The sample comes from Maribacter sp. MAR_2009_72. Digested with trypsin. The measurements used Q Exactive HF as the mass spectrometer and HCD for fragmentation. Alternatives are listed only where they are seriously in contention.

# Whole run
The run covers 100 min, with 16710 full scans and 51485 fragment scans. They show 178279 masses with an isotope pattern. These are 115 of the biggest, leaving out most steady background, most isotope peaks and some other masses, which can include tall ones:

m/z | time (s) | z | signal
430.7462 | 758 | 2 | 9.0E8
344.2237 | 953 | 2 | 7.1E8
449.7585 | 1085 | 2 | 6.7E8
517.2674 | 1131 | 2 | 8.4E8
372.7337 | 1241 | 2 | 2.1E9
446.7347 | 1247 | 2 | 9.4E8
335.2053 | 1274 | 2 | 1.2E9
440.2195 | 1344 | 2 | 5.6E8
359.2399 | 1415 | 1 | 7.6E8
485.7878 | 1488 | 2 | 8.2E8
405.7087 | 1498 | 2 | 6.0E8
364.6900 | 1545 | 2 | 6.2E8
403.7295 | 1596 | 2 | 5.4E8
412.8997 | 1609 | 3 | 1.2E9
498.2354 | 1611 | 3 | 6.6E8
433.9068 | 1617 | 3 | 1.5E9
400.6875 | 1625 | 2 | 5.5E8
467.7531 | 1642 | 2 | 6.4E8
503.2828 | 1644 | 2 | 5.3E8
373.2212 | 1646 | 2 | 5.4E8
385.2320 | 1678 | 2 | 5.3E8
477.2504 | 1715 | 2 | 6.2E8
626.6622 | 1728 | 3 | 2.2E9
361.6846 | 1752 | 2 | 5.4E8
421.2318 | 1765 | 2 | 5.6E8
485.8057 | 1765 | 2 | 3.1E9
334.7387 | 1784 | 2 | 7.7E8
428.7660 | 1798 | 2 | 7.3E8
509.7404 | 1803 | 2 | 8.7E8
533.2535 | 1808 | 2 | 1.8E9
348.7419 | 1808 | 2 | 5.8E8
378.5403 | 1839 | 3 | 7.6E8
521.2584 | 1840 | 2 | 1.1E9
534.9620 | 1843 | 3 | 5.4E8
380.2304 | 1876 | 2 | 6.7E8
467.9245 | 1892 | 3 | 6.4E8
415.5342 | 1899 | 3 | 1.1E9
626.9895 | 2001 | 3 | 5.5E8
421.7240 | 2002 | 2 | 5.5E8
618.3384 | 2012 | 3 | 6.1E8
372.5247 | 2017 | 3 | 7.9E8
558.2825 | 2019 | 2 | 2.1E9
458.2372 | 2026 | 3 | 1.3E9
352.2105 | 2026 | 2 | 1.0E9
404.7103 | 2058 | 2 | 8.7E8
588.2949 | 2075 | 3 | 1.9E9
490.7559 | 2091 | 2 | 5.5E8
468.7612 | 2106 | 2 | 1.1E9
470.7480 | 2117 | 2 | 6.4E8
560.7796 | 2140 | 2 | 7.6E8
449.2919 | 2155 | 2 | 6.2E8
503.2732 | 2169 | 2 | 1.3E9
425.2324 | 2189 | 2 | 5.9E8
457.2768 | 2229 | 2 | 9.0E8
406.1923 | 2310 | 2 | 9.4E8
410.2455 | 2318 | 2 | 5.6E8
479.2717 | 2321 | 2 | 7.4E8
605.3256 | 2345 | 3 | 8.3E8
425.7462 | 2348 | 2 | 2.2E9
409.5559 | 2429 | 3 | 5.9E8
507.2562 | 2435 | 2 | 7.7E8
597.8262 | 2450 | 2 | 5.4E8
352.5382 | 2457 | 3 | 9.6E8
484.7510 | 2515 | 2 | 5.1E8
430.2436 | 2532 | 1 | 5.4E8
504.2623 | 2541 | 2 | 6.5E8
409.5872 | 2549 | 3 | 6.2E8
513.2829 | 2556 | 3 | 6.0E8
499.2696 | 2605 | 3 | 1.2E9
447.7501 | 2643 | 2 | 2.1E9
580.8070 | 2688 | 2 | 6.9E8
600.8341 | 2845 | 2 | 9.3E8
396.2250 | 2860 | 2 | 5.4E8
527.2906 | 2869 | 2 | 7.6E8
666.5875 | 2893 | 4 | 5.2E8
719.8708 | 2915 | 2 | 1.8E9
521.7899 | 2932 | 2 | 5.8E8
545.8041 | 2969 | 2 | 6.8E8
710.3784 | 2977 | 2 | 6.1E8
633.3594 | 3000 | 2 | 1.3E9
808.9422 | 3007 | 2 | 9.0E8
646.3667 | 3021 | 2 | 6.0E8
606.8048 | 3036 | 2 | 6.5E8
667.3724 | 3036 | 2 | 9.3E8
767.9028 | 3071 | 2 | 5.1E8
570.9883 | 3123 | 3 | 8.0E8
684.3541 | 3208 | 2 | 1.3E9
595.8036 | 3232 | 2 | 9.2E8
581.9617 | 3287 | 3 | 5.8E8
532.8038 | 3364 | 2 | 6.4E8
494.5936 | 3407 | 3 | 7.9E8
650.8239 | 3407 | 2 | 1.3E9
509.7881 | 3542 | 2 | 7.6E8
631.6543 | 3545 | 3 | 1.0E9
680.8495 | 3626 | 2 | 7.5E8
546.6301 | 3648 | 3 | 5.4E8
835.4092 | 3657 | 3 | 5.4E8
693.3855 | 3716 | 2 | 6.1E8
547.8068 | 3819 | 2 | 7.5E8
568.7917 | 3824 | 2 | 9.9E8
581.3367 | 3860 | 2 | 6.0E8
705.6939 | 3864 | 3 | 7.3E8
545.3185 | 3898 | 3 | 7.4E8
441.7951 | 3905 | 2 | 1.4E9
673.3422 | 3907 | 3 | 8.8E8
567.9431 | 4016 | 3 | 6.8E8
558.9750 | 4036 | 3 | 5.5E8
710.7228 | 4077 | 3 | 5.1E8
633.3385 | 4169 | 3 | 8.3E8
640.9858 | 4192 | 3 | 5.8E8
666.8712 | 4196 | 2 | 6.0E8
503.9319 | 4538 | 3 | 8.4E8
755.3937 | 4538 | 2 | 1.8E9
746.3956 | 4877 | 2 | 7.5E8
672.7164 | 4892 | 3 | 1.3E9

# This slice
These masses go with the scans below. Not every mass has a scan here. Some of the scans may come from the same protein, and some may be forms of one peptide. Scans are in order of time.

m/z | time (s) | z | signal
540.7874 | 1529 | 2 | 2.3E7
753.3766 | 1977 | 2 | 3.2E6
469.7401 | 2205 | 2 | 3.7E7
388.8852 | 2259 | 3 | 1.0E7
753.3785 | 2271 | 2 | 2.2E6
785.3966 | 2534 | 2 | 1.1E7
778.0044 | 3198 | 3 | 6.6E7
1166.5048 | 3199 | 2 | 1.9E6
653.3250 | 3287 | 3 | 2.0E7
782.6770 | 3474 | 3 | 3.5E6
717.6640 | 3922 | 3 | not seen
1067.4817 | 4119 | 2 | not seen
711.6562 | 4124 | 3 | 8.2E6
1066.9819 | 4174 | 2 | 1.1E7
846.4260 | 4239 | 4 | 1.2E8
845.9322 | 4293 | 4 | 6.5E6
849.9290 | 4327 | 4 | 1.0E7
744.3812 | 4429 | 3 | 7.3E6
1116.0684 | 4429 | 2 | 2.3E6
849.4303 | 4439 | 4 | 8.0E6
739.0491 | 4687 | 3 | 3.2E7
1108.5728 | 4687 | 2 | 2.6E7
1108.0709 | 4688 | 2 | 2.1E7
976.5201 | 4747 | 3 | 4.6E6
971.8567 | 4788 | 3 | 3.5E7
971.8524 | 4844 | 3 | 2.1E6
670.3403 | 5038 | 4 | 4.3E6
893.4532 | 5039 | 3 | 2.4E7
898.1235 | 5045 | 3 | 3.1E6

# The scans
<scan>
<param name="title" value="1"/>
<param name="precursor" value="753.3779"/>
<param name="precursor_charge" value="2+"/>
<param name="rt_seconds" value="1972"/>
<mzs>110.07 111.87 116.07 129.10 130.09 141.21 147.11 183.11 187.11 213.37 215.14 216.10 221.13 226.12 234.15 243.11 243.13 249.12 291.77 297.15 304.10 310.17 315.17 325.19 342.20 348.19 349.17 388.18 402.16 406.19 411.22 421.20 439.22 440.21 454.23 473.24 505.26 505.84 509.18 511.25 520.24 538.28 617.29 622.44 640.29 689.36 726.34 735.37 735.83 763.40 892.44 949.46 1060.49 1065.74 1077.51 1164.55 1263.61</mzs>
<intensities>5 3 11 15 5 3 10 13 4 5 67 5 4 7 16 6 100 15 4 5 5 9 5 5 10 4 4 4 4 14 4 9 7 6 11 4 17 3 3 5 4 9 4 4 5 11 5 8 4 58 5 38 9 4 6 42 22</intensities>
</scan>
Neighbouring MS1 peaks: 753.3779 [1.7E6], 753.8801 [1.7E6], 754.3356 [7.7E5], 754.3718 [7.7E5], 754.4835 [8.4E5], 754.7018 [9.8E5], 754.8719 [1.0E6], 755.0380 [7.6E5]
Proposed sequence: VEVTQGEPQVEYK
Confidence: almost certain, 99%
Identified fragments: 147.11 is y1 +K, 310.17 is y2 +Y, 439.22 is y3 +E, 538.28 is y4 +V, 763.40 is y6 +PQ, 892.44 is y7 +E, 949.46 is y8 +G, 1077.51 is y9 +Q, 129.10 is y1-H2O, 130.09 is y1-NH3, 421.20 is y3-H2O, 1060.49 is y9-NH3, 411.22 is b4-H2O, 325.19 is internal PQV, 454.23 is internal EPQV, 520.24 is internal QVEY, 617.29 is internal PQVEY

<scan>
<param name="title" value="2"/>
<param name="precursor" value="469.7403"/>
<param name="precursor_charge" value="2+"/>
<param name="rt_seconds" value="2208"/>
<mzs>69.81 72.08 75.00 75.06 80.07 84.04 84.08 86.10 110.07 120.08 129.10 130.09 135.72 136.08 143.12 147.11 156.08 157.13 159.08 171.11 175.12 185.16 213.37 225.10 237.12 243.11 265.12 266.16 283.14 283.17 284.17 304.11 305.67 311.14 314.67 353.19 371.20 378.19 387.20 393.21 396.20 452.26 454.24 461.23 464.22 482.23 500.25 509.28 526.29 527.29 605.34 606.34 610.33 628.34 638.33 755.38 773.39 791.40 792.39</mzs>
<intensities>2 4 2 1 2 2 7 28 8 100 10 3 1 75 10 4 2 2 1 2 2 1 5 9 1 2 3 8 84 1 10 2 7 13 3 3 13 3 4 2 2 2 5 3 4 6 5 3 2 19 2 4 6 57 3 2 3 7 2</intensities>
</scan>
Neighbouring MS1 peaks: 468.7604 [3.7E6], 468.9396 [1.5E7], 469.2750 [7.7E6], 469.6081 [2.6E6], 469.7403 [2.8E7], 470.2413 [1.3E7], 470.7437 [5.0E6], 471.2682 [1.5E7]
Proposed sequence: FYTGVSHK
Confidence: almost certain, 99%
Identified fragments: 147.11 is y1 +K, 284.17 is y2 +H, 371.20 is y3 +S, 527.29 is y5 +GV, 628.34 is y6 +T, 314.67 is y6²⁺, 791.40 is y7 +Y, 396.20 is y7²⁺, 311.14 is b2 +FY, 129.10 is y1-H2O, 130.09 is y1-NH3, 266.16 is y2-H2O, 353.19 is y3-H2O, 452.26 is y4-H2O, 509.28 is y5-H2O, 610.33 is y6-H2O, 305.67 is y6-H2O²⁺, 773.39 is y7-H2O, 387.20 is y7-H2O²⁺, 283.14 is a2, 159.08 is internal TG, 225.10 is internal SH, 237.12 is internal YT-CO, 265.12 is internal YT, 72.08 is Imm-V, 84.08 is Imm-K-NH3, 110.07 is Imm-H, 120.08 is Imm-F, 136.08 is Imm-Y

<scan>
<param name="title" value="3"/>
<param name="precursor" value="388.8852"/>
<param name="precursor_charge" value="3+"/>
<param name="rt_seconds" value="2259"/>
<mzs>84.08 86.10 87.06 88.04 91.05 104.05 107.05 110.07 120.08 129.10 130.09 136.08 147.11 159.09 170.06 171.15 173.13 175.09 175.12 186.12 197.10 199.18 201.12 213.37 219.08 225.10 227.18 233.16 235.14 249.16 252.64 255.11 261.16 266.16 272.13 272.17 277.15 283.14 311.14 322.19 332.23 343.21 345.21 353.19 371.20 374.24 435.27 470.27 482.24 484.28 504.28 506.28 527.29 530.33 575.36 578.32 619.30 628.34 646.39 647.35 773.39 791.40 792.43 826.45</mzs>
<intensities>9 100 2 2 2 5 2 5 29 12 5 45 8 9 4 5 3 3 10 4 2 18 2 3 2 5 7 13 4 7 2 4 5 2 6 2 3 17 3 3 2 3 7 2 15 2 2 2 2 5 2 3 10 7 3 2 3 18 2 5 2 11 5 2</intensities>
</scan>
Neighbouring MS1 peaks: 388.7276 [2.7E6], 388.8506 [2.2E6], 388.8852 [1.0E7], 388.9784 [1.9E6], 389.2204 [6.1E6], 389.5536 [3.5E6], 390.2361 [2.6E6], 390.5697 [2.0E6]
Against scan 2, this peptide measures about 226.17 Da heavier. The peaks in common include scan 2's y1, y3, y5, y6 and y7.
Proposed sequence: ILFYTGVSHK
Confidence: almost certain, 99%
Identified fragments: 147.11 is y1 +K, 371.20 is y3 +SH, 470.27 is y4 +V, 527.29 is y5 +G, 628.34 is y6 +T, 791.40 is y7 +Y, 227.18 is b2 +IL, 374.24 is b3 +F, 129.10 is y1-H2O, 130.09 is y1-NH3, 266.16 is y2-H2O, 353.19 is y3-H2O, 773.39 is y7-H2O, 199.18 is a2, 197.10 is internal SH-CO, 225.10 is internal SH, 233.16 is internal LF-CO, 261.16 is internal LF, 283.14 is internal FY-CO, 311.14 is internal FY, 84.08 is Imm-K-NH3, 86.10 is Imm-L/I, 110.07 is Imm-H, 120.08 is Imm-F, 136.08 is Imm-Y

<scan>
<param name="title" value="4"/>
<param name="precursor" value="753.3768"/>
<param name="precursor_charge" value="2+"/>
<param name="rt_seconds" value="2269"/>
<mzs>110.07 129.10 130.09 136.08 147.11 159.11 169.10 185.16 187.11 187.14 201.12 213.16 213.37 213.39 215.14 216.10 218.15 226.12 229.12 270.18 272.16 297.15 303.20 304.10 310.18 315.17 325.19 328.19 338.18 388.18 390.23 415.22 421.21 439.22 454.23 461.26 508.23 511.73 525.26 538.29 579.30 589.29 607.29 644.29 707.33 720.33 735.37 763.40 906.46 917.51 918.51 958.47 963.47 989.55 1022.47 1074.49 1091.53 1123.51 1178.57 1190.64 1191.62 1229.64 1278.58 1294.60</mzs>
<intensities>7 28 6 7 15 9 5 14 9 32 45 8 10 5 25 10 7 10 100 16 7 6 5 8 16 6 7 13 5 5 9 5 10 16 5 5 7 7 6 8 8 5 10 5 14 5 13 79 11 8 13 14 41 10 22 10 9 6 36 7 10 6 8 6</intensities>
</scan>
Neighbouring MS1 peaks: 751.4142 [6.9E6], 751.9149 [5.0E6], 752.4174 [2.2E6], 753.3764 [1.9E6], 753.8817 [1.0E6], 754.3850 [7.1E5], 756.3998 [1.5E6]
The same precursor as scan 1, but 5 min later. The peaks in common include scan 1's y1, y2, y3, y4 and y6.
Proposed sequence: VEVTQGEPQVEYK
Confidence: almost certain, 99%
Identified fragments: 147.11 is y1 +K, 310.18 is y2 +Y, 439.22 is y3 +E, 538.29 is y4 +V, 763.40 is y6 +PQ, 1178.57 is y10, 229.12 is b2 +VE, 328.19 is b3 +V, 129.10 is y1-H2O, 130.09 is y1-NH3, 421.21 is y3-H2O, 201.12 is a2, 325.19 is internal PQV, 454.23 is internal EPQV, 136.08 is Imm-Y

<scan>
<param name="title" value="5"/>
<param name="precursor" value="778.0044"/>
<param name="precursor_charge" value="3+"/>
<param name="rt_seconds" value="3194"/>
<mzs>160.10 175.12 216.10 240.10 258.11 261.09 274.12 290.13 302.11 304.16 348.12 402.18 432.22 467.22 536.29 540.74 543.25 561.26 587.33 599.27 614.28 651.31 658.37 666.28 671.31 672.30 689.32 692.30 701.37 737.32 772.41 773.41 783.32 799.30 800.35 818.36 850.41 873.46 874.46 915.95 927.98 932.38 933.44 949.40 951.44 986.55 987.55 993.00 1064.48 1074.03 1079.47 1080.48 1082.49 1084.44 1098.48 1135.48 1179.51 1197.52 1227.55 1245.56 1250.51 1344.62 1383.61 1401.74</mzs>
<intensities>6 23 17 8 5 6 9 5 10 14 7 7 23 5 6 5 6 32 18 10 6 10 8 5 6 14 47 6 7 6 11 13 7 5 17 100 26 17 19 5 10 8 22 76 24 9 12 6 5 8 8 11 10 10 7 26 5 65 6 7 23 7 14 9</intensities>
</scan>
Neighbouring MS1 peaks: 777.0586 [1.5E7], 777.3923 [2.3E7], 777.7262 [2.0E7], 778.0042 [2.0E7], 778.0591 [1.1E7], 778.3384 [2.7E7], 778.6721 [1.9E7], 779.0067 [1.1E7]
Proposed sequence: IGEVHDGAATMDWMEQEQER
Confidence: almost certain, 99%
Identified fragments: 175.12 is y1 +R, 304.16 is y2 +E, 432.22 is y3 +Q, 561.26 is y4 +E, 689.32 is y5 +Q, 818.36 is y6 +E, 949.40 is y7 +M, 1135.48 is y8 +W, 1250.51 is y9 +D, 536.29 is b5, 651.31 is b6 +D, 850.41 is b9 +GAA, 1082.49 is b11 +TM, 1197.52 is b12 +D, 599.27 is b12²⁺, 1383.61 is b13 +W, 692.30 is b13²⁺, 543.25 is y4-H2O, 671.31 is y5-H2O, 672.30 is y5-NH3, 800.35 is y6-H2O, 932.38 is y7-NH3, 933.44 is b10-H2O, 467.22 is b10-H2O²⁺, 1064.48 is b11-H2O, 1179.51 is b12-H2O, 240.10 is internal EQ-H2O, 258.11 is internal EQ, 261.09 is internal ME, 274.12 is internal DW-CO, 302.11 is internal DW, 348.12 is internal TMD
Another precursor seems to contribute: TAQTVHDEGGTFVLTNAPIAMR (3+), giving 587.33 is y5, 658.37 is y6, 772.41 is y7, 873.46 is y8, 986.55 is y9

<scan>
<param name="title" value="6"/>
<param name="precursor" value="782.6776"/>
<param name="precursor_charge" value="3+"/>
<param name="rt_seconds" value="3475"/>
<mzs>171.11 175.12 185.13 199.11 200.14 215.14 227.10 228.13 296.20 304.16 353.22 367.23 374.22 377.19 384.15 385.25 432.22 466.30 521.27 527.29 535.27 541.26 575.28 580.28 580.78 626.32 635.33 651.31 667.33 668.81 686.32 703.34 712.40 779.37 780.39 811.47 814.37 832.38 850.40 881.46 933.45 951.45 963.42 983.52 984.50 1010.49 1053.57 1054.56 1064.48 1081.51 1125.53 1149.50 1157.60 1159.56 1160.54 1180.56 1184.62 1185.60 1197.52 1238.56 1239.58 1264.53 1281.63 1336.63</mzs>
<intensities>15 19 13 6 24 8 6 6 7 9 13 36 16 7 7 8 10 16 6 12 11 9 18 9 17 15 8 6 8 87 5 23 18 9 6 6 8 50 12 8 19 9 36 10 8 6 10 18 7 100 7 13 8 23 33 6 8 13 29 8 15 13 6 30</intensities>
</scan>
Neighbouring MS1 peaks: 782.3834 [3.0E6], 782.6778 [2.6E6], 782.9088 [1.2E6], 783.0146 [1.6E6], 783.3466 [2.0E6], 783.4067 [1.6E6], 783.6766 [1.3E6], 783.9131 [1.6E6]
Against scan 5, the neutral mass is about 14.02 Da heavier. Recurring here: that scan's b6, b9, b12, y1, y2 and y3. Shifted by that mass: that scan's y4 to 575.28, y5 to 703.34, y6 to 832.38, y7 to 963.42, y8 to 1149.50.
Proposed sequence: IGEVHDGAATMDWMEQE(me)QER
Confidence: highly likely, 90%
Identified fragments: 175.12 is y1 +R, 304.16 is y2 +E, 432.22 is y3 +Q, 575.28 is y4 +E(me), 703.34 is y5 +Q, 832.38 is y6 +E, 963.42 is y7 +M, 1149.50 is y8 +W, 1264.53 is y9 +D, 171.11 is b2 +IG, 651.31 is b6, 779.37 is b8 +GA, 850.40 is b9 +A, 951.45 is b10 +T, 1197.52 is b12 +MD, 686.32 is y5-NH3, 814.37 is y6-H2O, 933.45 is b10-H2O, 1064.48 is b11-H2O

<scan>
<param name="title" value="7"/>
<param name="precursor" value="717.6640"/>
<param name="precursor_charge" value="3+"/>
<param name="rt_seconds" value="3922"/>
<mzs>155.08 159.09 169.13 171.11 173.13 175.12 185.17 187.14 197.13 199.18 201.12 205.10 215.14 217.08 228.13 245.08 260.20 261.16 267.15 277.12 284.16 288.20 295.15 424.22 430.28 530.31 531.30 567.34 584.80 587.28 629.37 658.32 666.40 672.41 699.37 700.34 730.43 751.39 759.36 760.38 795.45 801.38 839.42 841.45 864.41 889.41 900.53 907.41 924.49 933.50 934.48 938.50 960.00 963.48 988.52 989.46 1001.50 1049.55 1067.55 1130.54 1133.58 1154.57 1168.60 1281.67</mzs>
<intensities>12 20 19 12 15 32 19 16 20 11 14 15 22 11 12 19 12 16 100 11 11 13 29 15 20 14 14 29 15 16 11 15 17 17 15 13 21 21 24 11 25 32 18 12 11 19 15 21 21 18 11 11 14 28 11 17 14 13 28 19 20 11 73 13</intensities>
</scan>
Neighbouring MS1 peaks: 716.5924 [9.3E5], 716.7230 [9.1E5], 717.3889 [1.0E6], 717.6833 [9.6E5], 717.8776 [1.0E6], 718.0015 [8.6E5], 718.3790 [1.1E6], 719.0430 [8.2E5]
Proposed sequence: FFEDEESITEEEVHAALR
Confidence: highly likely, 90%
Identified fragments: 175.12 is y1 +R, 288.20 is y2 +L, 430.28 is y4 +AA, 567.34 is y5 +H, 666.40 is y6 +V, 795.45 is y7 +E, 924.49 is y8 +E, 1154.57 is y10 +TE, 864.41 is y15²⁺, 295.15 is b2 +FF, 267.15 is a2

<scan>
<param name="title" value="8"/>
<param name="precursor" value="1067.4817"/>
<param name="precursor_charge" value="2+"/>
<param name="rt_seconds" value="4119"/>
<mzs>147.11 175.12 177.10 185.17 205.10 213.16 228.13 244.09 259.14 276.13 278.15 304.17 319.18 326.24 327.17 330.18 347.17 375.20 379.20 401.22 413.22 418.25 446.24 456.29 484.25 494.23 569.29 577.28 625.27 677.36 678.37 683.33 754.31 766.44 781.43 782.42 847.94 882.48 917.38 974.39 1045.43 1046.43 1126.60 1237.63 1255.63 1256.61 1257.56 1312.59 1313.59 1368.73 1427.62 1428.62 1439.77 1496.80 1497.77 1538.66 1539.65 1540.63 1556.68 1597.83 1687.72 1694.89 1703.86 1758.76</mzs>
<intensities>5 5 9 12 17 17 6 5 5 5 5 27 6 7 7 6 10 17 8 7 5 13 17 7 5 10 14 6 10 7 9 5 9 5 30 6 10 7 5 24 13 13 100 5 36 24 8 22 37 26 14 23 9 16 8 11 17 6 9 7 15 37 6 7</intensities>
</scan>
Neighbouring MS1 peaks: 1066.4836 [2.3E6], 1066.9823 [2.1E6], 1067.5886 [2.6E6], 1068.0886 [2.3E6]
Proposed sequence: GFTAAMQN(deam)GPLAGYEMDTMK
Confidence: highly likely, 90%
Identified fragments: 147.11 is y1 +K, 278.15 is y2 +M, 379.20 is y3 +T, 494.23 is y4 +D, 625.27 is y5 +M, 754.31 is y6 +E, 917.38 is y7 +Y, 974.39 is y8 +G, 1045.43 is y9 +A, 1312.59 is y12 +GPL, 1427.62 is y13 +N(deam), 205.10 is b2 +GF, 1538.66 is y14-NH3, 177.10 is a2, 1046.43 is y9 iso1, 1428.62 is y13 iso1, 1539.65 is y14-NH3 iso1

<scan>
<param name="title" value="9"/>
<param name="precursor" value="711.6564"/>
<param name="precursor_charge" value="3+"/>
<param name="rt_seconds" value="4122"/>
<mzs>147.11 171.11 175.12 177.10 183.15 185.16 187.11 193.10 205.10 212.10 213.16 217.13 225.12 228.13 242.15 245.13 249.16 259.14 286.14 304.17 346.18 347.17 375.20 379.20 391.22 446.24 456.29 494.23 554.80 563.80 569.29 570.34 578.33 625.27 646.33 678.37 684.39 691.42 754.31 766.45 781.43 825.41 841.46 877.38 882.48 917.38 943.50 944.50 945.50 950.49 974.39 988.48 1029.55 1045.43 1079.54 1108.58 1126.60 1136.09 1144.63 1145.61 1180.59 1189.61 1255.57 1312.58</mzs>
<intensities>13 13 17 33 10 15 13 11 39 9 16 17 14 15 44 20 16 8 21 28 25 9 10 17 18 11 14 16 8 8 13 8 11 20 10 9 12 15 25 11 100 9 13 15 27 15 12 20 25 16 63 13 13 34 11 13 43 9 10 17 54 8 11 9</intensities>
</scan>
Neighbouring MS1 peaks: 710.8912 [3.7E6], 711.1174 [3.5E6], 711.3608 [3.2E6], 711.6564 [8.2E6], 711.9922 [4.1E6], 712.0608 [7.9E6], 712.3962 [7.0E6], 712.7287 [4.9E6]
Against scan 8, this peptide measures about 1.00 Da lighter. Recurring here: that scan's y1, y3, y4, y5, y6, y7, y8 and y9.
Proposed sequence: GFTAAMQNGPLAGYEMDTMK
Confidence: almost certain, 99%
Identified fragments: 147.11 is y1 +K, 379.20 is y3 +TM, 494.23 is y4 +D, 625.27 is y5 +M, 754.31 is y6 +E, 917.38 is y7 +Y, 974.39 is y8 +G, 1045.43 is y9 +A, 1255.57 is y11 +PL, 205.10 is b2 +GF, 177.10 is a2, 242.15 is internal LAG

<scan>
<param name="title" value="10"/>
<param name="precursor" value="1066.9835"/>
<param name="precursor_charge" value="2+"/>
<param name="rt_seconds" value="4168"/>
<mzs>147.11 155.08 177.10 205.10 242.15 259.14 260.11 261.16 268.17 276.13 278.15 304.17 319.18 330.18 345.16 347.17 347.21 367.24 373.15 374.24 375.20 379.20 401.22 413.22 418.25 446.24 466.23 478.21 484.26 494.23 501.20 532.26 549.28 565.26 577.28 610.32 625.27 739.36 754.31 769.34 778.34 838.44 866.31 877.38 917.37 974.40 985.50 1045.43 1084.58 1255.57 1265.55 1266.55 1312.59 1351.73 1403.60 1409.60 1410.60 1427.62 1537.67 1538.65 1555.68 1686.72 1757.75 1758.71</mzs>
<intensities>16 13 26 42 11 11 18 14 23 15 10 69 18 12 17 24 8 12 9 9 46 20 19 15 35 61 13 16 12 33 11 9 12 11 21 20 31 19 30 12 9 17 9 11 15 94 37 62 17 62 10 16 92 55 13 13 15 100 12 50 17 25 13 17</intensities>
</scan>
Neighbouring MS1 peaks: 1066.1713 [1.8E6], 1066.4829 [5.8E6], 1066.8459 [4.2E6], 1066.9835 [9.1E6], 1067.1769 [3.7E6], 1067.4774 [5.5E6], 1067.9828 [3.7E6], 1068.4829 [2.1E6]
The same neutral mass as scan 9, in a different charge state. The peaks in common include scan 9's y3, y4, y5, y6, y7, y8, y9 and y11.
Proposed sequence: GFTAAMQNGPLAGYEMDTMK
Confidence: highly likely, 85%
Identified fragments: 147.11 is y1 +K, 278.15 is y2 +M, 379.20 is y3 +T, 494.23 is y4 +D, 625.27 is y5 +M, 754.31 is y6 +E, 917.37 is y7 +Y, 974.40 is y8 +G, 1045.43 is y9 +A, 1255.57 is y11 +PL, 1312.59 is y12 +G, 205.10 is b2 +GF, 1409.60 is y13-NH3, 1537.67 is y14-NH3, 769.34 is y14-NH3²⁺, 177.10 is a2, 242.15 is internal LAG, 268.17 is internal GPL, 1410.60 is y13-NH3 iso1

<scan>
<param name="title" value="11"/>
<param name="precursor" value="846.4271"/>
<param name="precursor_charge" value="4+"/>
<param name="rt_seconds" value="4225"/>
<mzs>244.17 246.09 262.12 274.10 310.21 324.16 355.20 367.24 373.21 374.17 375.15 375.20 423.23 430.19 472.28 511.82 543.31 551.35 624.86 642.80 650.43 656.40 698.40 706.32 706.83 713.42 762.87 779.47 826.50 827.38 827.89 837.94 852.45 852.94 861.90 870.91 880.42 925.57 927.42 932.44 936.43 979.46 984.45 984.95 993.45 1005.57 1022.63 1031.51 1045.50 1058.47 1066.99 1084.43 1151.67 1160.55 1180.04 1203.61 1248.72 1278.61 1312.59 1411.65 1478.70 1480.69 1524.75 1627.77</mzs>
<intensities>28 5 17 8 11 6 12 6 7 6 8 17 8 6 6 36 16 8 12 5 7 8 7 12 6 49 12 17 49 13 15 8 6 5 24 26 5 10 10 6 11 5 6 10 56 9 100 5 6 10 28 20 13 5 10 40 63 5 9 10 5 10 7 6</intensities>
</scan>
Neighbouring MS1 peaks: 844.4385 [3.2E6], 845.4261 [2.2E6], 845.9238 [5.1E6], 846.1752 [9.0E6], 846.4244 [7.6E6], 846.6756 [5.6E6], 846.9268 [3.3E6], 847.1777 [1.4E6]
Proposed sequence: TGDTMSDEKHPIVLESMDFPEPVIGIAVEPK with an M+1 precursor
Confidence: highly likely, 90%
Identified fragments: 244.17 is y2 +PK, 373.21 is y3 +E, 472.28 is y4 +V, 543.31 is y5 +A, 656.40 is y6 +I, 713.42 is y7 +G, 826.50 is y8 +I, 925.57 is y9 +V, 1022.63 is y10 +P, 511.82 is y10²⁺, 1151.67 is y11 +E, 1248.72 is y12 +P, 624.86 is y12²⁺, 698.40 is y13²⁺ +F, 274.10 is b3 +TGD, 375.15 is b4 +T, 1312.59 is b12, 1411.65 is b13 +V, 706.32 is b13²⁺, 1524.75 is b14 +L, 762.87 is b14²⁺, 827.38 is b15²⁺ +E, 870.91 is b16²⁺ +S, 936.43 is b17²⁺ +M, 355.20 is y3-H2O, 1084.43 is b10-H2O, 861.90 is b16-H2O²⁺, 927.42 is b17-H2O²⁺, 984.95 is b18-H2O²⁺, 1058.47 is b19-H2O²⁺, 310.21 is internal PIV, 324.16 is internal PEP, 367.24 is internal PVIG, 374.17 is internal FPE, 423.23 is internal PEPV, 551.35 is internal PVIGIA, 827.89 is b15²⁺ iso1

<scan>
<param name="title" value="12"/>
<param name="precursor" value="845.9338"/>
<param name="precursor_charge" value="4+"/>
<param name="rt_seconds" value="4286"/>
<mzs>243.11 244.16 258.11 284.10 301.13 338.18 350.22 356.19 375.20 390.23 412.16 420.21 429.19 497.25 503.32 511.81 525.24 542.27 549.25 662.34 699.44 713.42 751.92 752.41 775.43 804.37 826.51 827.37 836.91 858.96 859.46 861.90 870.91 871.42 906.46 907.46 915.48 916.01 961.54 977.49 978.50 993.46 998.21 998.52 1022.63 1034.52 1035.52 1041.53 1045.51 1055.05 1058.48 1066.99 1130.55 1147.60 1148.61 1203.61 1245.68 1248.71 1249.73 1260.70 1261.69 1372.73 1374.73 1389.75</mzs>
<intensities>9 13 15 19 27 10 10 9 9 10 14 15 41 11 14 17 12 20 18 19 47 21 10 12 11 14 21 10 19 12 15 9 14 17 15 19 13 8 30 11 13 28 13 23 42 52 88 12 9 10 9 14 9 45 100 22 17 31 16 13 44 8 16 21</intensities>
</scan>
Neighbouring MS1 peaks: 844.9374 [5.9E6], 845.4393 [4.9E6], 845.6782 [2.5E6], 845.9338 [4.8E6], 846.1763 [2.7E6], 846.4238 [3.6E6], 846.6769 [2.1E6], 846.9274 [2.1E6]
Proposed sequence: none found

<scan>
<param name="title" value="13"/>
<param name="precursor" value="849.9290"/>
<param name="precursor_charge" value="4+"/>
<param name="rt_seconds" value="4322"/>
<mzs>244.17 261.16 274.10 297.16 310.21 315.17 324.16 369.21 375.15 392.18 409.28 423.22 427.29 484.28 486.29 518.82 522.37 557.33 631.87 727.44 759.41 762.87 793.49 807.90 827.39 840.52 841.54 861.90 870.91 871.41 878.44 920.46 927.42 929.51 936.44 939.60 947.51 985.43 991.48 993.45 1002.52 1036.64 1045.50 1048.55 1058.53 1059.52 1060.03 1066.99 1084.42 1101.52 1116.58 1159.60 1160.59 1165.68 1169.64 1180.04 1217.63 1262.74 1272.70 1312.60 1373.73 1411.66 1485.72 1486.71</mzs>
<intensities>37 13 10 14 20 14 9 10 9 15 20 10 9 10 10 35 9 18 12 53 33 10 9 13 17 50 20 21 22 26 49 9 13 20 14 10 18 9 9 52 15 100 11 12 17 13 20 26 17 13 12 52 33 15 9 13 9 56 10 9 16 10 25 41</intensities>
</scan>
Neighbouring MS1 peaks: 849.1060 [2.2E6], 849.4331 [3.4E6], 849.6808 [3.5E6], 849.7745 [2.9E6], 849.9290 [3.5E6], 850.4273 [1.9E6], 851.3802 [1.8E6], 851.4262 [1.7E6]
Proposed sequence: TGDTMSDEKHPIVLESM(ox)NFPDPVIGIAVE(me)PK
Confidence: less likely, 20%
Also possible: TGDTMSDEKHPIVLESMNFP(ox)DPVIGIAVE(me)PK, less likely, 20%
Too few site-determining ions to place the modification firmly.
Identified fragments under the best match: 244.17 is y2 +PK, 486.29 is y4 +VE(me), 557.33 is y5 +A, 727.44 is y7 +GI, 840.52 is y8 +I, 939.60 is y9 +V, 1036.64 is y10 +P, 518.82 is y10²⁺, 274.10 is b3 +TGD, 375.15 is b4 +T, 1312.60 is b12, 1411.66 is b13 +V, 762.87 is b14²⁺ +L, 827.39 is b15²⁺ +E, 870.91 is b16²⁺ +S, 369.21 is y3-H2O, 1084.42 is b10-H2O, 861.90 is b16-H2O²⁺, 310.21 is internal PIV, 871.41 is b16²⁺ iso1

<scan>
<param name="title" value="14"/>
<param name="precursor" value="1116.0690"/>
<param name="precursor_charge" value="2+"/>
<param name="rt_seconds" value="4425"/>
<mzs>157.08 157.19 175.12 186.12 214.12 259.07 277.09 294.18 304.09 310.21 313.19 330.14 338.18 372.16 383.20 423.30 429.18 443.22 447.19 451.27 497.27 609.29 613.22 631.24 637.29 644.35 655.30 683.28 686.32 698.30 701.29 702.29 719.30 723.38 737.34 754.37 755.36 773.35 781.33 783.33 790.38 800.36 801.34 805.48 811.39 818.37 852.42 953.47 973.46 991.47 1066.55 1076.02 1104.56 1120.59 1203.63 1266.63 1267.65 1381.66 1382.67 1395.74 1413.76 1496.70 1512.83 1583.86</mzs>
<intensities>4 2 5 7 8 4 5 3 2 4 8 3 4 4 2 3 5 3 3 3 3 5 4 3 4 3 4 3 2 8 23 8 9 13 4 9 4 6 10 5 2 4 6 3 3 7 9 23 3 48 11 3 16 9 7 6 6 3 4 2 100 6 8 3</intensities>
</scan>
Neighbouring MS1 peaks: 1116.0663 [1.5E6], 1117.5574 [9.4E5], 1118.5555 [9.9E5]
Proposed sequence: EM(ox)LGSNAVPIVLPIGDEADFK
Confidence: almost certain, 99%
Identified fragments: 294.18 is y2 +FK, 609.29 is y5 +EAD, 781.33 is y7 +GD, 991.47 is y9 +PI, 1104.56 is y10 +L, 1203.63 is y11 +V, 1413.76 is y13 +PI, 1512.83 is y14 +V, 1583.86 is y15 +A, 277.09 is b2 +EM(ox), 447.19 is b4 +LG, 719.30 is b7 +SNA, 818.37 is b8 +V, 973.46 is y9-H2O, 1395.74 is y13-H2O, 259.07 is b2-H2O, 372.16 is b3-H2O, 429.18 is b4-H2O, 631.24 is b6-NH3, 701.29 is b7-H2O, 702.29 is b7-NH3, 754.37 is b8-CH4SO, 800.36 is b8-H2O, 801.34 is b8-NH3, 790.38 is a8, 310.21 is internal VPI, 330.14 is internal GSNA, 423.30 is internal PIVL

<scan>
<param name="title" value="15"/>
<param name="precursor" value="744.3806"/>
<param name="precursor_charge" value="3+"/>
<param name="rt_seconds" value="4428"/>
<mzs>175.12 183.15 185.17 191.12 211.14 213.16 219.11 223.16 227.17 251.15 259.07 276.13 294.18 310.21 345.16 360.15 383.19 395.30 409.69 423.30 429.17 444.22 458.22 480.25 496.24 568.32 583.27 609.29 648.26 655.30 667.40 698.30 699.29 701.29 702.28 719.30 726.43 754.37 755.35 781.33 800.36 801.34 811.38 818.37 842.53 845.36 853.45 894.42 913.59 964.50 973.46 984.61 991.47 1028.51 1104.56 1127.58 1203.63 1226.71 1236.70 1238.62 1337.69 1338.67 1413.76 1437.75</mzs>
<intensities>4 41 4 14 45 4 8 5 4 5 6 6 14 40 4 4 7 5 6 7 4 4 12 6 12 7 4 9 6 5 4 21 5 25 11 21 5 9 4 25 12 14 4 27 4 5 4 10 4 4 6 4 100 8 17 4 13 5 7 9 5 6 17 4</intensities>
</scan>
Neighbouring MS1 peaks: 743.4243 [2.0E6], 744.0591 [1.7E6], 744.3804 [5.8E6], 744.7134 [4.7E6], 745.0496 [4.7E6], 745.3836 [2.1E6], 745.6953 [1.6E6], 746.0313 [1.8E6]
Same neutral mass as scan 14, in a different charge state and at about the same time. Recurring here: scan 14's b8, y2, y5, y7, y9, y10, y11 and y13.
Proposed sequence: EM(ox)LGSNAVPIVLPIGDEADFK
Confidence: almost certain, 99%
Identified fragments: 294.18 is y2 +FK, 480.25 is y4 +AD, 609.29 is y5 +E, 781.33 is y7 +GD, 894.42 is y8 +I, 991.47 is y9 +P, 496.24 is y9²⁺, 1104.56 is y10 +L, 1203.63 is y11 +V, 1413.76 is y13 +PI, 648.26 is b6, 719.30 is b7 +A, 818.37 is b8 +V, 1028.51 is b10 +PI, 1127.58 is b11 +V, 973.46 is y9-H2O, 259.07 is b2-H2O, 383.19 is b4-CH4SO, 655.30 is b7-CH4SO, 701.29 is b7-H2O, 702.28 is b7-NH3, 754.37 is b8-CH4SO, 800.36 is b8-H2O, 801.34 is b8-NH3, 183.15 is internal PI-CO, 185.17 is internal IV-CO, 211.14 is internal PI, 213.16 is internal IV, 310.21 is internal VPI, 423.30 is internal PIVL, 583.27 is internal PIGDEA

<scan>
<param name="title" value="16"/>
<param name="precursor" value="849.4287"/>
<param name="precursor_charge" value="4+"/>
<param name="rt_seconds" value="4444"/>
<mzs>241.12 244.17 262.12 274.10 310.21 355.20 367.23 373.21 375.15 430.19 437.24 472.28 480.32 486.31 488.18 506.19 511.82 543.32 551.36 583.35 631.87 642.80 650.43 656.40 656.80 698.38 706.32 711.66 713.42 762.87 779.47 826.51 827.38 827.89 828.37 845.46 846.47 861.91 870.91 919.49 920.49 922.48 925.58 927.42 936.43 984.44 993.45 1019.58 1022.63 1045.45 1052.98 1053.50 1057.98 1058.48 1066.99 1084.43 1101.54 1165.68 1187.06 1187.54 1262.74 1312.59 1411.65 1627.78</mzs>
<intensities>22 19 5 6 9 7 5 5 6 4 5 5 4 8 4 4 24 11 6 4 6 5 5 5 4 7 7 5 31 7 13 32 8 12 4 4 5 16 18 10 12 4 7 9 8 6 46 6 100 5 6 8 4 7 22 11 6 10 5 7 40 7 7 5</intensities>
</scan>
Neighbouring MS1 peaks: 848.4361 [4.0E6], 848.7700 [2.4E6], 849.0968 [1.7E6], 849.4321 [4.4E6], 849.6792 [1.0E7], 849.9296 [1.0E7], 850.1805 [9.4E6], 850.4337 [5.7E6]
Proposed sequence: unknown

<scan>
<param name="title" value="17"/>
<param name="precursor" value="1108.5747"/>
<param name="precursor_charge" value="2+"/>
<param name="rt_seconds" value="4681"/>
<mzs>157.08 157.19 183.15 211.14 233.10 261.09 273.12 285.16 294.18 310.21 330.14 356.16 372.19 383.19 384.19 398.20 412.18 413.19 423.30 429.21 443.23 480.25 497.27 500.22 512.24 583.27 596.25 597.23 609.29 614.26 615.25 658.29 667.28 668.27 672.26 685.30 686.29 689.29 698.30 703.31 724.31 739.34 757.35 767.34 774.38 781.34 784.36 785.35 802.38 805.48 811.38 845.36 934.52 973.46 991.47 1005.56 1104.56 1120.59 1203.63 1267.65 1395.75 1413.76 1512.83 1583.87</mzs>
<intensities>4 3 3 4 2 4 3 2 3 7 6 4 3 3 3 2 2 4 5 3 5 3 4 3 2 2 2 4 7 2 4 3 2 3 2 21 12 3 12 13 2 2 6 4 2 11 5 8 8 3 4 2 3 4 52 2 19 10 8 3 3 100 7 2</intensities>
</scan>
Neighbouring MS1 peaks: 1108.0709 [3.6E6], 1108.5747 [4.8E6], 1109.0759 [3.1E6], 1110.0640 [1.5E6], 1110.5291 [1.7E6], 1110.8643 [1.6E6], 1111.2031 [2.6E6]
Proposed sequence: EMLGSNAVPIVLPIGDEADFK with an M+1 precursor
Confidence: almost certain, 99%
Identified fragments: 294.18 is y2 +FK, 480.25 is y4 +AD, 609.29 is y5 +E, 724.31 is y6 +D, 781.34 is y7 +G, 991.47 is y9 +PI, 1104.56 is y10 +L, 1203.63 is y11 +V, 1413.76 is y13 +PI, 1512.83 is y14 +V, 1583.87 is y15 +A, 261.09 is b2 +EM, 703.31 is b7, 802.38 is b8 +V, 973.46 is y9-H2O, 1395.75 is y13-H2O, 356.16 is b3-H2O, 413.19 is b4-H2O, 500.22 is b5-H2O, 614.26 is b6-H2O, 615.25 is b6-NH3, 685.30 is b7-H2O, 784.36 is b8-H2O, 785.35 is b8-NH3, 233.10 is a2, 774.38 is a8, 183.15 is internal PI-CO, 211.14 is internal PI, 273.12 is internal SNA, 285.16 is internal NAV, 310.21 is internal VPI, 330.14 is internal GSNA, 372.19 is internal LGSN, 383.19 is internal PIGD, 423.30 is internal PIVL, 512.24 is internal PIGDE, 583.27 is internal PIGDEA

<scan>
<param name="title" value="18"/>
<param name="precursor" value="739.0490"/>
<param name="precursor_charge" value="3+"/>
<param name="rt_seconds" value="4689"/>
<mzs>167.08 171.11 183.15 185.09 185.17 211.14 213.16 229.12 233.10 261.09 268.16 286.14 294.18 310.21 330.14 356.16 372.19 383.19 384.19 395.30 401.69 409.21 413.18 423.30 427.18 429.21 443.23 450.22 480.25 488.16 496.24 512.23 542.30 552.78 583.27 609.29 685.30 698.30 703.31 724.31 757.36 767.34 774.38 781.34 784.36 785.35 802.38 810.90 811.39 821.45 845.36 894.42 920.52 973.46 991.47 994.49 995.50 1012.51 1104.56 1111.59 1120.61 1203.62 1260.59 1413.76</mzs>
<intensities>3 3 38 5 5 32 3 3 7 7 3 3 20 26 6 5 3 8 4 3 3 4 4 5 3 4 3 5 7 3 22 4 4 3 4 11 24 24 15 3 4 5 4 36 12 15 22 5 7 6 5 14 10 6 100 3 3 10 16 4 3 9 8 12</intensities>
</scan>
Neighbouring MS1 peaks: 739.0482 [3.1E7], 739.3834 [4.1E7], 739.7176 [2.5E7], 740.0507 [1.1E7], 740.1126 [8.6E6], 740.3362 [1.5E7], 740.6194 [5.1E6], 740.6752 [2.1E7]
Against scan 15, the neutral mass is about 15.99 Da lighter. Shared peaks include scan 15's y5, y7, y8, y9, y9²⁺, y10, y11 and y13. Shifted by that mass: scan 15's b7 to 703.31, b8 to 802.38, b10 to 1012.51, b11 to 1111.59.
Proposed sequence: EMLGSNAVPIVLPIGDEADFK
Confidence: almost certain, 99%
Identified fragments: 294.18 is y2 +FK, 409.21 is y3 +D, 480.25 is y4 +A, 609.29 is y5 +E, 724.31 is y6 +D, 781.34 is y7 +G, 894.42 is y8 +I, 991.47 is y9 +P, 496.24 is y9²⁺, 1104.56 is y10 +L, 552.78 is y10²⁺, 1203.62 is y11 +V, 1413.76 is y13 +PI, 261.09 is b2 +EM, 703.31 is b7, 802.38 is b8 +V, 1012.51 is b10 +PI, 1111.59 is b11 +V, 973.46 is y9-H2O, 356.16 is b3-H2O, 413.18 is b4-H2O, 685.30 is b7-H2O, 784.36 is b8-H2O, 785.35 is b8-NH3, 994.49 is b10-H2O, 233.10 is a2, 774.38 is a8, 171.11 is internal LG, 183.15 is internal PI-CO, 185.17 is internal IV-CO, 211.14 is internal PI, 213.16 is internal IV, 268.16 is internal AVP, 286.14 is internal IGD, 310.21 is internal VPI, 330.14 is internal GSNA, 372.19 is internal LGSN, 383.19 is internal PIGD, 423.30 is internal PIVL, 512.23 is internal PIGDE, 583.27 is internal PIGDEA, 995.50 is b10-H2O iso1

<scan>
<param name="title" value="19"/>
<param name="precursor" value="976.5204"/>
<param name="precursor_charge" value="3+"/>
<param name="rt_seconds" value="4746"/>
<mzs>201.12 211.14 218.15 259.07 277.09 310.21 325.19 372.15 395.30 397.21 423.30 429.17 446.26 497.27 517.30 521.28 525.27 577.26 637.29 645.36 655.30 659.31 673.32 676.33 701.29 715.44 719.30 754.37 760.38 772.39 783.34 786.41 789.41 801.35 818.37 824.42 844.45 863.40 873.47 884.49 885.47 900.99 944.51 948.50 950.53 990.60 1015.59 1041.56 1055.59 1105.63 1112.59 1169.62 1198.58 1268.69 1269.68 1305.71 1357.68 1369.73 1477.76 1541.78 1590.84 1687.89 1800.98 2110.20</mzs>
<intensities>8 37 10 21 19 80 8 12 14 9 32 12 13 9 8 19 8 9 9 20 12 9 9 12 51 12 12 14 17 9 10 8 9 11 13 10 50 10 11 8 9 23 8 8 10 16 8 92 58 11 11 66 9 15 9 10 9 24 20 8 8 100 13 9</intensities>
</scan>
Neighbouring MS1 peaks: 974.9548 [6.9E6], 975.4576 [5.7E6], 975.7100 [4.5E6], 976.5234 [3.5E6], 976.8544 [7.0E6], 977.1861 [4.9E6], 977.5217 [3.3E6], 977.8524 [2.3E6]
Compared with scan 14, this peptide measures about 696.42 Da heavier. The peaks in common include scan 14's b2, b7 and b8. Moved by the same mass: that scan's y2 to 990.60 (y9 here), y5 to 1305.71 (y12 here), y7 to 1477.76 (y14 here), y9 to 1687.89 (y16 here), y10 to 1800.98 (y17 here).
Proposed sequence: EM(ox)LGSNAVPIVLPIGDEADFKGIVDLAK
Confidence: almost certain, 99%
Identified fragments: 218.15 is y2 +AK, 446.26 is y4 +DL, 715.44 is y7 +GIV, 990.60 is y9 +FK, 1105.63 is y10 +D, 1305.71 is y12 +EA, 1477.76 is y14 +GD, 1590.84 is y15 +I, 1687.89 is y16 +P, 844.45 is y16²⁺, 1800.98 is y17 +L, 900.99 is y17²⁺, 950.53 is y18²⁺ +V, 2110.20 is y20 +PI, 1055.59 is y20²⁺, 277.09 is b2 +EM(ox), 719.30 is b7, 818.37 is b8 +V, 201.12 is y2-NH3, 259.07 is b2-H2O, 655.30 is b7-CH4SO, 701.29 is b7-H2O, 754.37 is b8-CH4SO, 801.35 is b8-NH3, 211.14 is internal PI, 310.21 is internal VPI, 423.30 is internal PIVL

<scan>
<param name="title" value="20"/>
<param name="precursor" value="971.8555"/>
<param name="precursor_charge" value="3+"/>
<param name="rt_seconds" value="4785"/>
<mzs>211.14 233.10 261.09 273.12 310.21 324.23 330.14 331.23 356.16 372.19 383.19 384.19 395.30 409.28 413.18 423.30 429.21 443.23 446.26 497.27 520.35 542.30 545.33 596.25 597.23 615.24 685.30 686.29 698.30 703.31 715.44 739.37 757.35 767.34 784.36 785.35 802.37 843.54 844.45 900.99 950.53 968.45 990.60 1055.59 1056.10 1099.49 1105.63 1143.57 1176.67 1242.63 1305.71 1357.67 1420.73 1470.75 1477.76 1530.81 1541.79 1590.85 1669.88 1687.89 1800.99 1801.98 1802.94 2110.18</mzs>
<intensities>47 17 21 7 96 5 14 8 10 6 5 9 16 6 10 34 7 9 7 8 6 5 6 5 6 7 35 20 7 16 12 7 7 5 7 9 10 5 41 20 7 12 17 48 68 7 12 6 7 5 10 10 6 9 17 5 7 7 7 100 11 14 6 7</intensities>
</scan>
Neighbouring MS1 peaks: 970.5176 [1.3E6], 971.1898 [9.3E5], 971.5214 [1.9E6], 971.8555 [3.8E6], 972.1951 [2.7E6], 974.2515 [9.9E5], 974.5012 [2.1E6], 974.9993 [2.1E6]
Proposed sequence: EMLGSNAVPIVLPIGDEADFKGIVDLAK with an M+2 precursor
Confidence: almost certain, 99%
Identified fragments: 331.23 is y3 +LAK, 446.26 is y4 +D, 545.33 is y5 +V, 715.44 is y7 +GI, 843.54 is y8 +K, 990.60 is y9 +F, 1105.63 is y10 +D, 1176.67 is y11 +A, 1305.71 is y12 +E, 1420.73 is y13 +D, 1477.76 is y14 +G, 1590.85 is y15 +I, 1687.89 is y16 +P, 844.45 is y16²⁺, 1800.99 is y17 +L, 900.99 is y17²⁺, 950.53 is y18²⁺ +V, 2110.18 is y20 +PI, 1055.59 is y20²⁺, 261.09 is b2 +EM, 703.31 is b7, 802.37 is b8 +V, 1669.88 is y16-H2O, 356.16 is b3-H2O, 413.18 is b4-H2O, 615.24 is b6-NH3, 685.30 is b7-H2O, 686.29 is b7-NH3, 784.36 is b8-H2O, 785.35 is b8-NH3, 233.10 is a2, 211.14 is internal PI, 273.12 is internal SNA, 310.21 is internal VPI, 324.23 is internal LPI, 330.14 is internal GSNA, 372.19 is internal LGSN, 383.19 is internal PIGD, 409.28 is internal VPIV, 423.30 is internal PIVL, 520.35 is internal PIVLP, 1056.10 is y20²⁺ iso1, 1801.98 is y17 iso1

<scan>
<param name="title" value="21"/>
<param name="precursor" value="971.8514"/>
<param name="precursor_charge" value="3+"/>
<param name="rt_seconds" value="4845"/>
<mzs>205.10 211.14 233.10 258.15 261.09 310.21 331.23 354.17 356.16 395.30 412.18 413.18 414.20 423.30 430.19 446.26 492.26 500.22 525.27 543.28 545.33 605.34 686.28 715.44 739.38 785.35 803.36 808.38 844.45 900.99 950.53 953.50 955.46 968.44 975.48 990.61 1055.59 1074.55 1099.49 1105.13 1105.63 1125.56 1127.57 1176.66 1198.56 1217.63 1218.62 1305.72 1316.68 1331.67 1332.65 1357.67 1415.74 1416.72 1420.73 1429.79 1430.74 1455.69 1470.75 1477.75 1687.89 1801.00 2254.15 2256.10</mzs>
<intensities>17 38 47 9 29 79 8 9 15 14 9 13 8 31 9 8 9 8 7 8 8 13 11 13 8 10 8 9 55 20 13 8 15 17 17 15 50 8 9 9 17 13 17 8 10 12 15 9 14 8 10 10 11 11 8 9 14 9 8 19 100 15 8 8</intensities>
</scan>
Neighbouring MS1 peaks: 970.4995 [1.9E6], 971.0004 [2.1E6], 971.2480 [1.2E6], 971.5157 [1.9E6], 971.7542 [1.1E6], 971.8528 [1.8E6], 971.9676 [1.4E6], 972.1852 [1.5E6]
Proposed sequence: EMLGSN(deam)AVPIVLPIGDEADFKGIVDLAK with an M+1 precursor
Confidence: highly likely, 90%
Identified fragments: 331.23 is y3 +LAK, 446.26 is y4 +D, 545.33 is y5 +V, 715.44 is y7 +GI, 990.61 is y9 +FK, 1105.63 is y10 +D, 1176.66 is y11 +A, 1305.72 is y12 +E, 1420.73 is y13 +D, 1477.75 is y14 +G, 739.38 is y14²⁺, 1687.89 is y16 +PI, 844.45 is y16²⁺, 1801.00 is y17 +L, 900.99 is y17²⁺, 950.53 is y18²⁺ +V, 1055.59 is y20²⁺ +PI, 1105.13 is y21²⁺ +V, 261.09 is b2 +EM, 803.36 is b8, 356.16 is b3-H2O, 413.18 is b4-H2O, 500.22 is b5-H2O, 686.28 is b7-H2O, 785.35 is b8-H2O, 233.10 is a2, 211.14 is internal PI, 258.15 is internal LGS, 310.21 is internal VPI, 423.30 is internal PIVL

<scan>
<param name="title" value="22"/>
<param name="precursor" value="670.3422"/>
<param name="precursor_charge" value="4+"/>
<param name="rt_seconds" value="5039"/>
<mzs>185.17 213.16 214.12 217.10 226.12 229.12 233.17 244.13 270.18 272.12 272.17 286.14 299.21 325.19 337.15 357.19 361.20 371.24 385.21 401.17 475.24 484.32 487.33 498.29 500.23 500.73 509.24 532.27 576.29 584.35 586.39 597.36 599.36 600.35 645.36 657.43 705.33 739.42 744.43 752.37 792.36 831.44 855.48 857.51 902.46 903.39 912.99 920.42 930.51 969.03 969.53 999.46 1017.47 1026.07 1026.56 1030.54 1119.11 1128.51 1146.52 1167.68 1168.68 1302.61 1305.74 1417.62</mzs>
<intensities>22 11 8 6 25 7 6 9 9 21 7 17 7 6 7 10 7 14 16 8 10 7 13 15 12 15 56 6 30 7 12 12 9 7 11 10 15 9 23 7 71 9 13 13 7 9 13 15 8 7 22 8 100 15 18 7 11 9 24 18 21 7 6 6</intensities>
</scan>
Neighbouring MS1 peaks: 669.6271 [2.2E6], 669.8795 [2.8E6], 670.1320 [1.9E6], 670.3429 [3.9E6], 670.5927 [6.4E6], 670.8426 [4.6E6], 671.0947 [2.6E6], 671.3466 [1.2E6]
Proposed sequence: VLDGLVFLFSAVDGVEPQSETNWR
Confidence: almost certain, 99%
Identified fragments: 361.20 is y2 +WR, 475.24 is y3 +N, 576.29 is y4 +T, 705.33 is y5 +E, 792.36 is y6 +S, 920.42 is y7 +Q, 1017.47 is y8 +P, 509.24 is y8²⁺, 1146.52 is y9 +E, 1302.61 is y11 +GV, 1417.62 is y12 +D, 213.16 is b2 +VL, 385.21 is b4 +DG, 498.29 is b5 +L, 597.36 is b6 +V, 744.43 is b7 +F, 857.51 is b8 +L, 903.39 is y7-NH3, 999.46 is y8-H2O, 500.23 is y8-H2O²⁺, 500.73 is y8-NH3²⁺, 1128.51 is y9-H2O, 185.17 is a2, 226.12 is internal PQ, 229.12 is internal LD, 270.18 is internal GLV, 272.12 is internal VDG, 286.14 is internal LDG, 401.17 is internal DGVE

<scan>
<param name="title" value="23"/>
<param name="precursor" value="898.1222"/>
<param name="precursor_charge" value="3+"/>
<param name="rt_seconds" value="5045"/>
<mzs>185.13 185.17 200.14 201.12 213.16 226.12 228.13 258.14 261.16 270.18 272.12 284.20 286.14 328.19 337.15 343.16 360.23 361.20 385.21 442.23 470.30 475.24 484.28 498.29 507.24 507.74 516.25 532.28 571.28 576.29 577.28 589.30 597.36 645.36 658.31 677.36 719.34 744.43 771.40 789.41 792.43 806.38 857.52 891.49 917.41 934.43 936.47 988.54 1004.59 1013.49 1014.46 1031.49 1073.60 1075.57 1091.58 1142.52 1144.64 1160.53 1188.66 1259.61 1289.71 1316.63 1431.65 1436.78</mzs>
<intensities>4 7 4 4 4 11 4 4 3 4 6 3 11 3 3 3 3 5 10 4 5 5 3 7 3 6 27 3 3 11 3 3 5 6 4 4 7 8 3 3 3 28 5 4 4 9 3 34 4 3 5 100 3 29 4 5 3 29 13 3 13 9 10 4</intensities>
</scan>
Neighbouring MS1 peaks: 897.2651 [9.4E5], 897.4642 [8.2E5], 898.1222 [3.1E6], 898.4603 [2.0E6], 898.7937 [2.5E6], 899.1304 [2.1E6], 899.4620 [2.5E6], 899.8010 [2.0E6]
Relative to scan 22, this peptide measures about 14.01 Da heavier. Shared peaks include that scan's b2, b4, b5, b6, b7, y2, y3 and y4. Moved by the same mass, divided by the ion's charge: scan 22's y5 to 719.34, y6 to 806.38, y7 to 934.43, y8 to 1031.49, y8²⁺ to 516.25.
Proposed sequence: VLDGLVFLFSAVDGVEPQSE(me)TNWR
Confidence: highly likely, 90%
Identified fragments: 361.20 is y2 +WR, 475.24 is y3 +N, 576.29 is y4 +T, 719.34 is y5 +E(me), 806.38 is y6 +S, 934.43 is y7 +Q, 1031.49 is y8 +P, 516.25 is y8²⁺, 1160.53 is y9 +E, 1259.61 is y10 +V, 1316.63 is y11 +G, 1431.65 is y12 +D, 213.16 is b2 +VL, 328.19 is b3 +D, 385.21 is b4 +G, 498.29 is b5 +L, 597.36 is b6 +V, 744.43 is b7 +F, 1004.59 is b9 +LF, 917.41 is y7-NH3, 1014.46 is y8-NH3, 507.24 is y8-H2O²⁺, 507.74 is y8-NH3²⁺, 1142.52 is y9-H2O, 1073.60 is b10-H2O, 1144.64 is b11-H2O, 185.17 is a2, 470.30 is a5, 226.12 is internal PQ, 258.14 is internal SAV, 261.16 is internal FL, 270.18 is internal GLV, 272.12 is internal VDG, 286.14 is internal LDG, 343.16 is internal AVDG, 360.23 is internal LVF

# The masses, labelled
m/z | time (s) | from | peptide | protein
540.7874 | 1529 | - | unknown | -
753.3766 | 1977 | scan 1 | VEVTQGEPQVEYK | a variant or close relative of fusA
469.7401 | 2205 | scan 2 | FYTGVSHK | fusA
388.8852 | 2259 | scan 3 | ILFYTGVSHK | fusA
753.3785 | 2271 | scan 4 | VEVTQGEPQVEYK | a variant or close relative of fusA
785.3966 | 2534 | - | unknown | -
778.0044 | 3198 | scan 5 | IGEVHDGAATMDWMEQEQER | fusA
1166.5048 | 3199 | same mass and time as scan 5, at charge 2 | IGEVHDGAATMDWMEQEQER | fusA
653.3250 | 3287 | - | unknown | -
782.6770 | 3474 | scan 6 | IGEVHDGAATMDWMEQE(me)QER | fusA
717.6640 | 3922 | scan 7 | FFEDEESITEEEVHAALR | a variant or close relative of fusA
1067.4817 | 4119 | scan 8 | GFTAAMQN(deam)GPLAGYEMDTMK | a variant or close relative of fusA
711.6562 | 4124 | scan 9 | GFTAAMQNGPLAGYEMDTMK | a variant or close relative of fusA
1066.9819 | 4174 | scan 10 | GFTAAMQNGPLAGYEMDTMK | a variant or close relative of fusA
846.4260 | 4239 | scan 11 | TGDTMSDEKHPIVLESMDFPEPVIGIAVEPK with an M+1 precursor | fusA
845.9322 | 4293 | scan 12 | unknown | -
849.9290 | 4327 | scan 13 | TGDTMSDEKHPIVLESM(ox)NFPDPVIGIAVE(me)PK (only a guess) | a variant or close relative of fusA, if the peptide is right
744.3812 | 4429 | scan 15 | EM(ox)LGSNAVPIVLPIGDEADFK | a variant or close relative of fusA
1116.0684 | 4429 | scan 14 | EM(ox)LGSNAVPIVLPIGDEADFK | a variant or close relative of fusA
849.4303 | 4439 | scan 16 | unknown | -
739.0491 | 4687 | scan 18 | EMLGSNAVPIVLPIGDEADFK | a variant or close relative of fusA
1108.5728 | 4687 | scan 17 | EMLGSNAVPIVLPIGDEADFK with an M+1 precursor | a variant or close relative of fusA
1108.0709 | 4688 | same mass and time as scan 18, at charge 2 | EMLGSNAVPIVLPIGDEADFK | a variant or close relative of fusA
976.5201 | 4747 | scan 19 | EM(ox)LGSNAVPIVLPIGDEADFKGIVDLAK | a variant or close relative of fusA
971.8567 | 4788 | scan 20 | EMLGSNAVPIVLPIGDEADFKGIVDLAK with an M+2 precursor | a variant or close relative of fusA
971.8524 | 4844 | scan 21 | EMLGSN(deam)AVPIVLPIGDEADFKGIVDLAK with an M+1 precursor | a variant or close relative of fusA
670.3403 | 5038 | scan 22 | VLDGLVFLFSAVDGVEPQSETNWR | fusA
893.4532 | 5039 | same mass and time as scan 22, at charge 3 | VLDGLVFLFSAVDGVEPQSETNWR | fusA
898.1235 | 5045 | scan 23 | VLDGLVFLFSAVDGVEPQSE(me)TNWR | fusA

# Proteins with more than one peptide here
- Scans 1, 2, 3, 4, 5, 6, 7, 8, 9, 10, 11, 14, 15, 17, 18, 19, 20, 21, 22 and 23: 10 peptides of Elongation factor G (fusA, A0A1H4N8W1, Maribacter dokdonensis) or of its close relatives. Scan 13 may belong here too.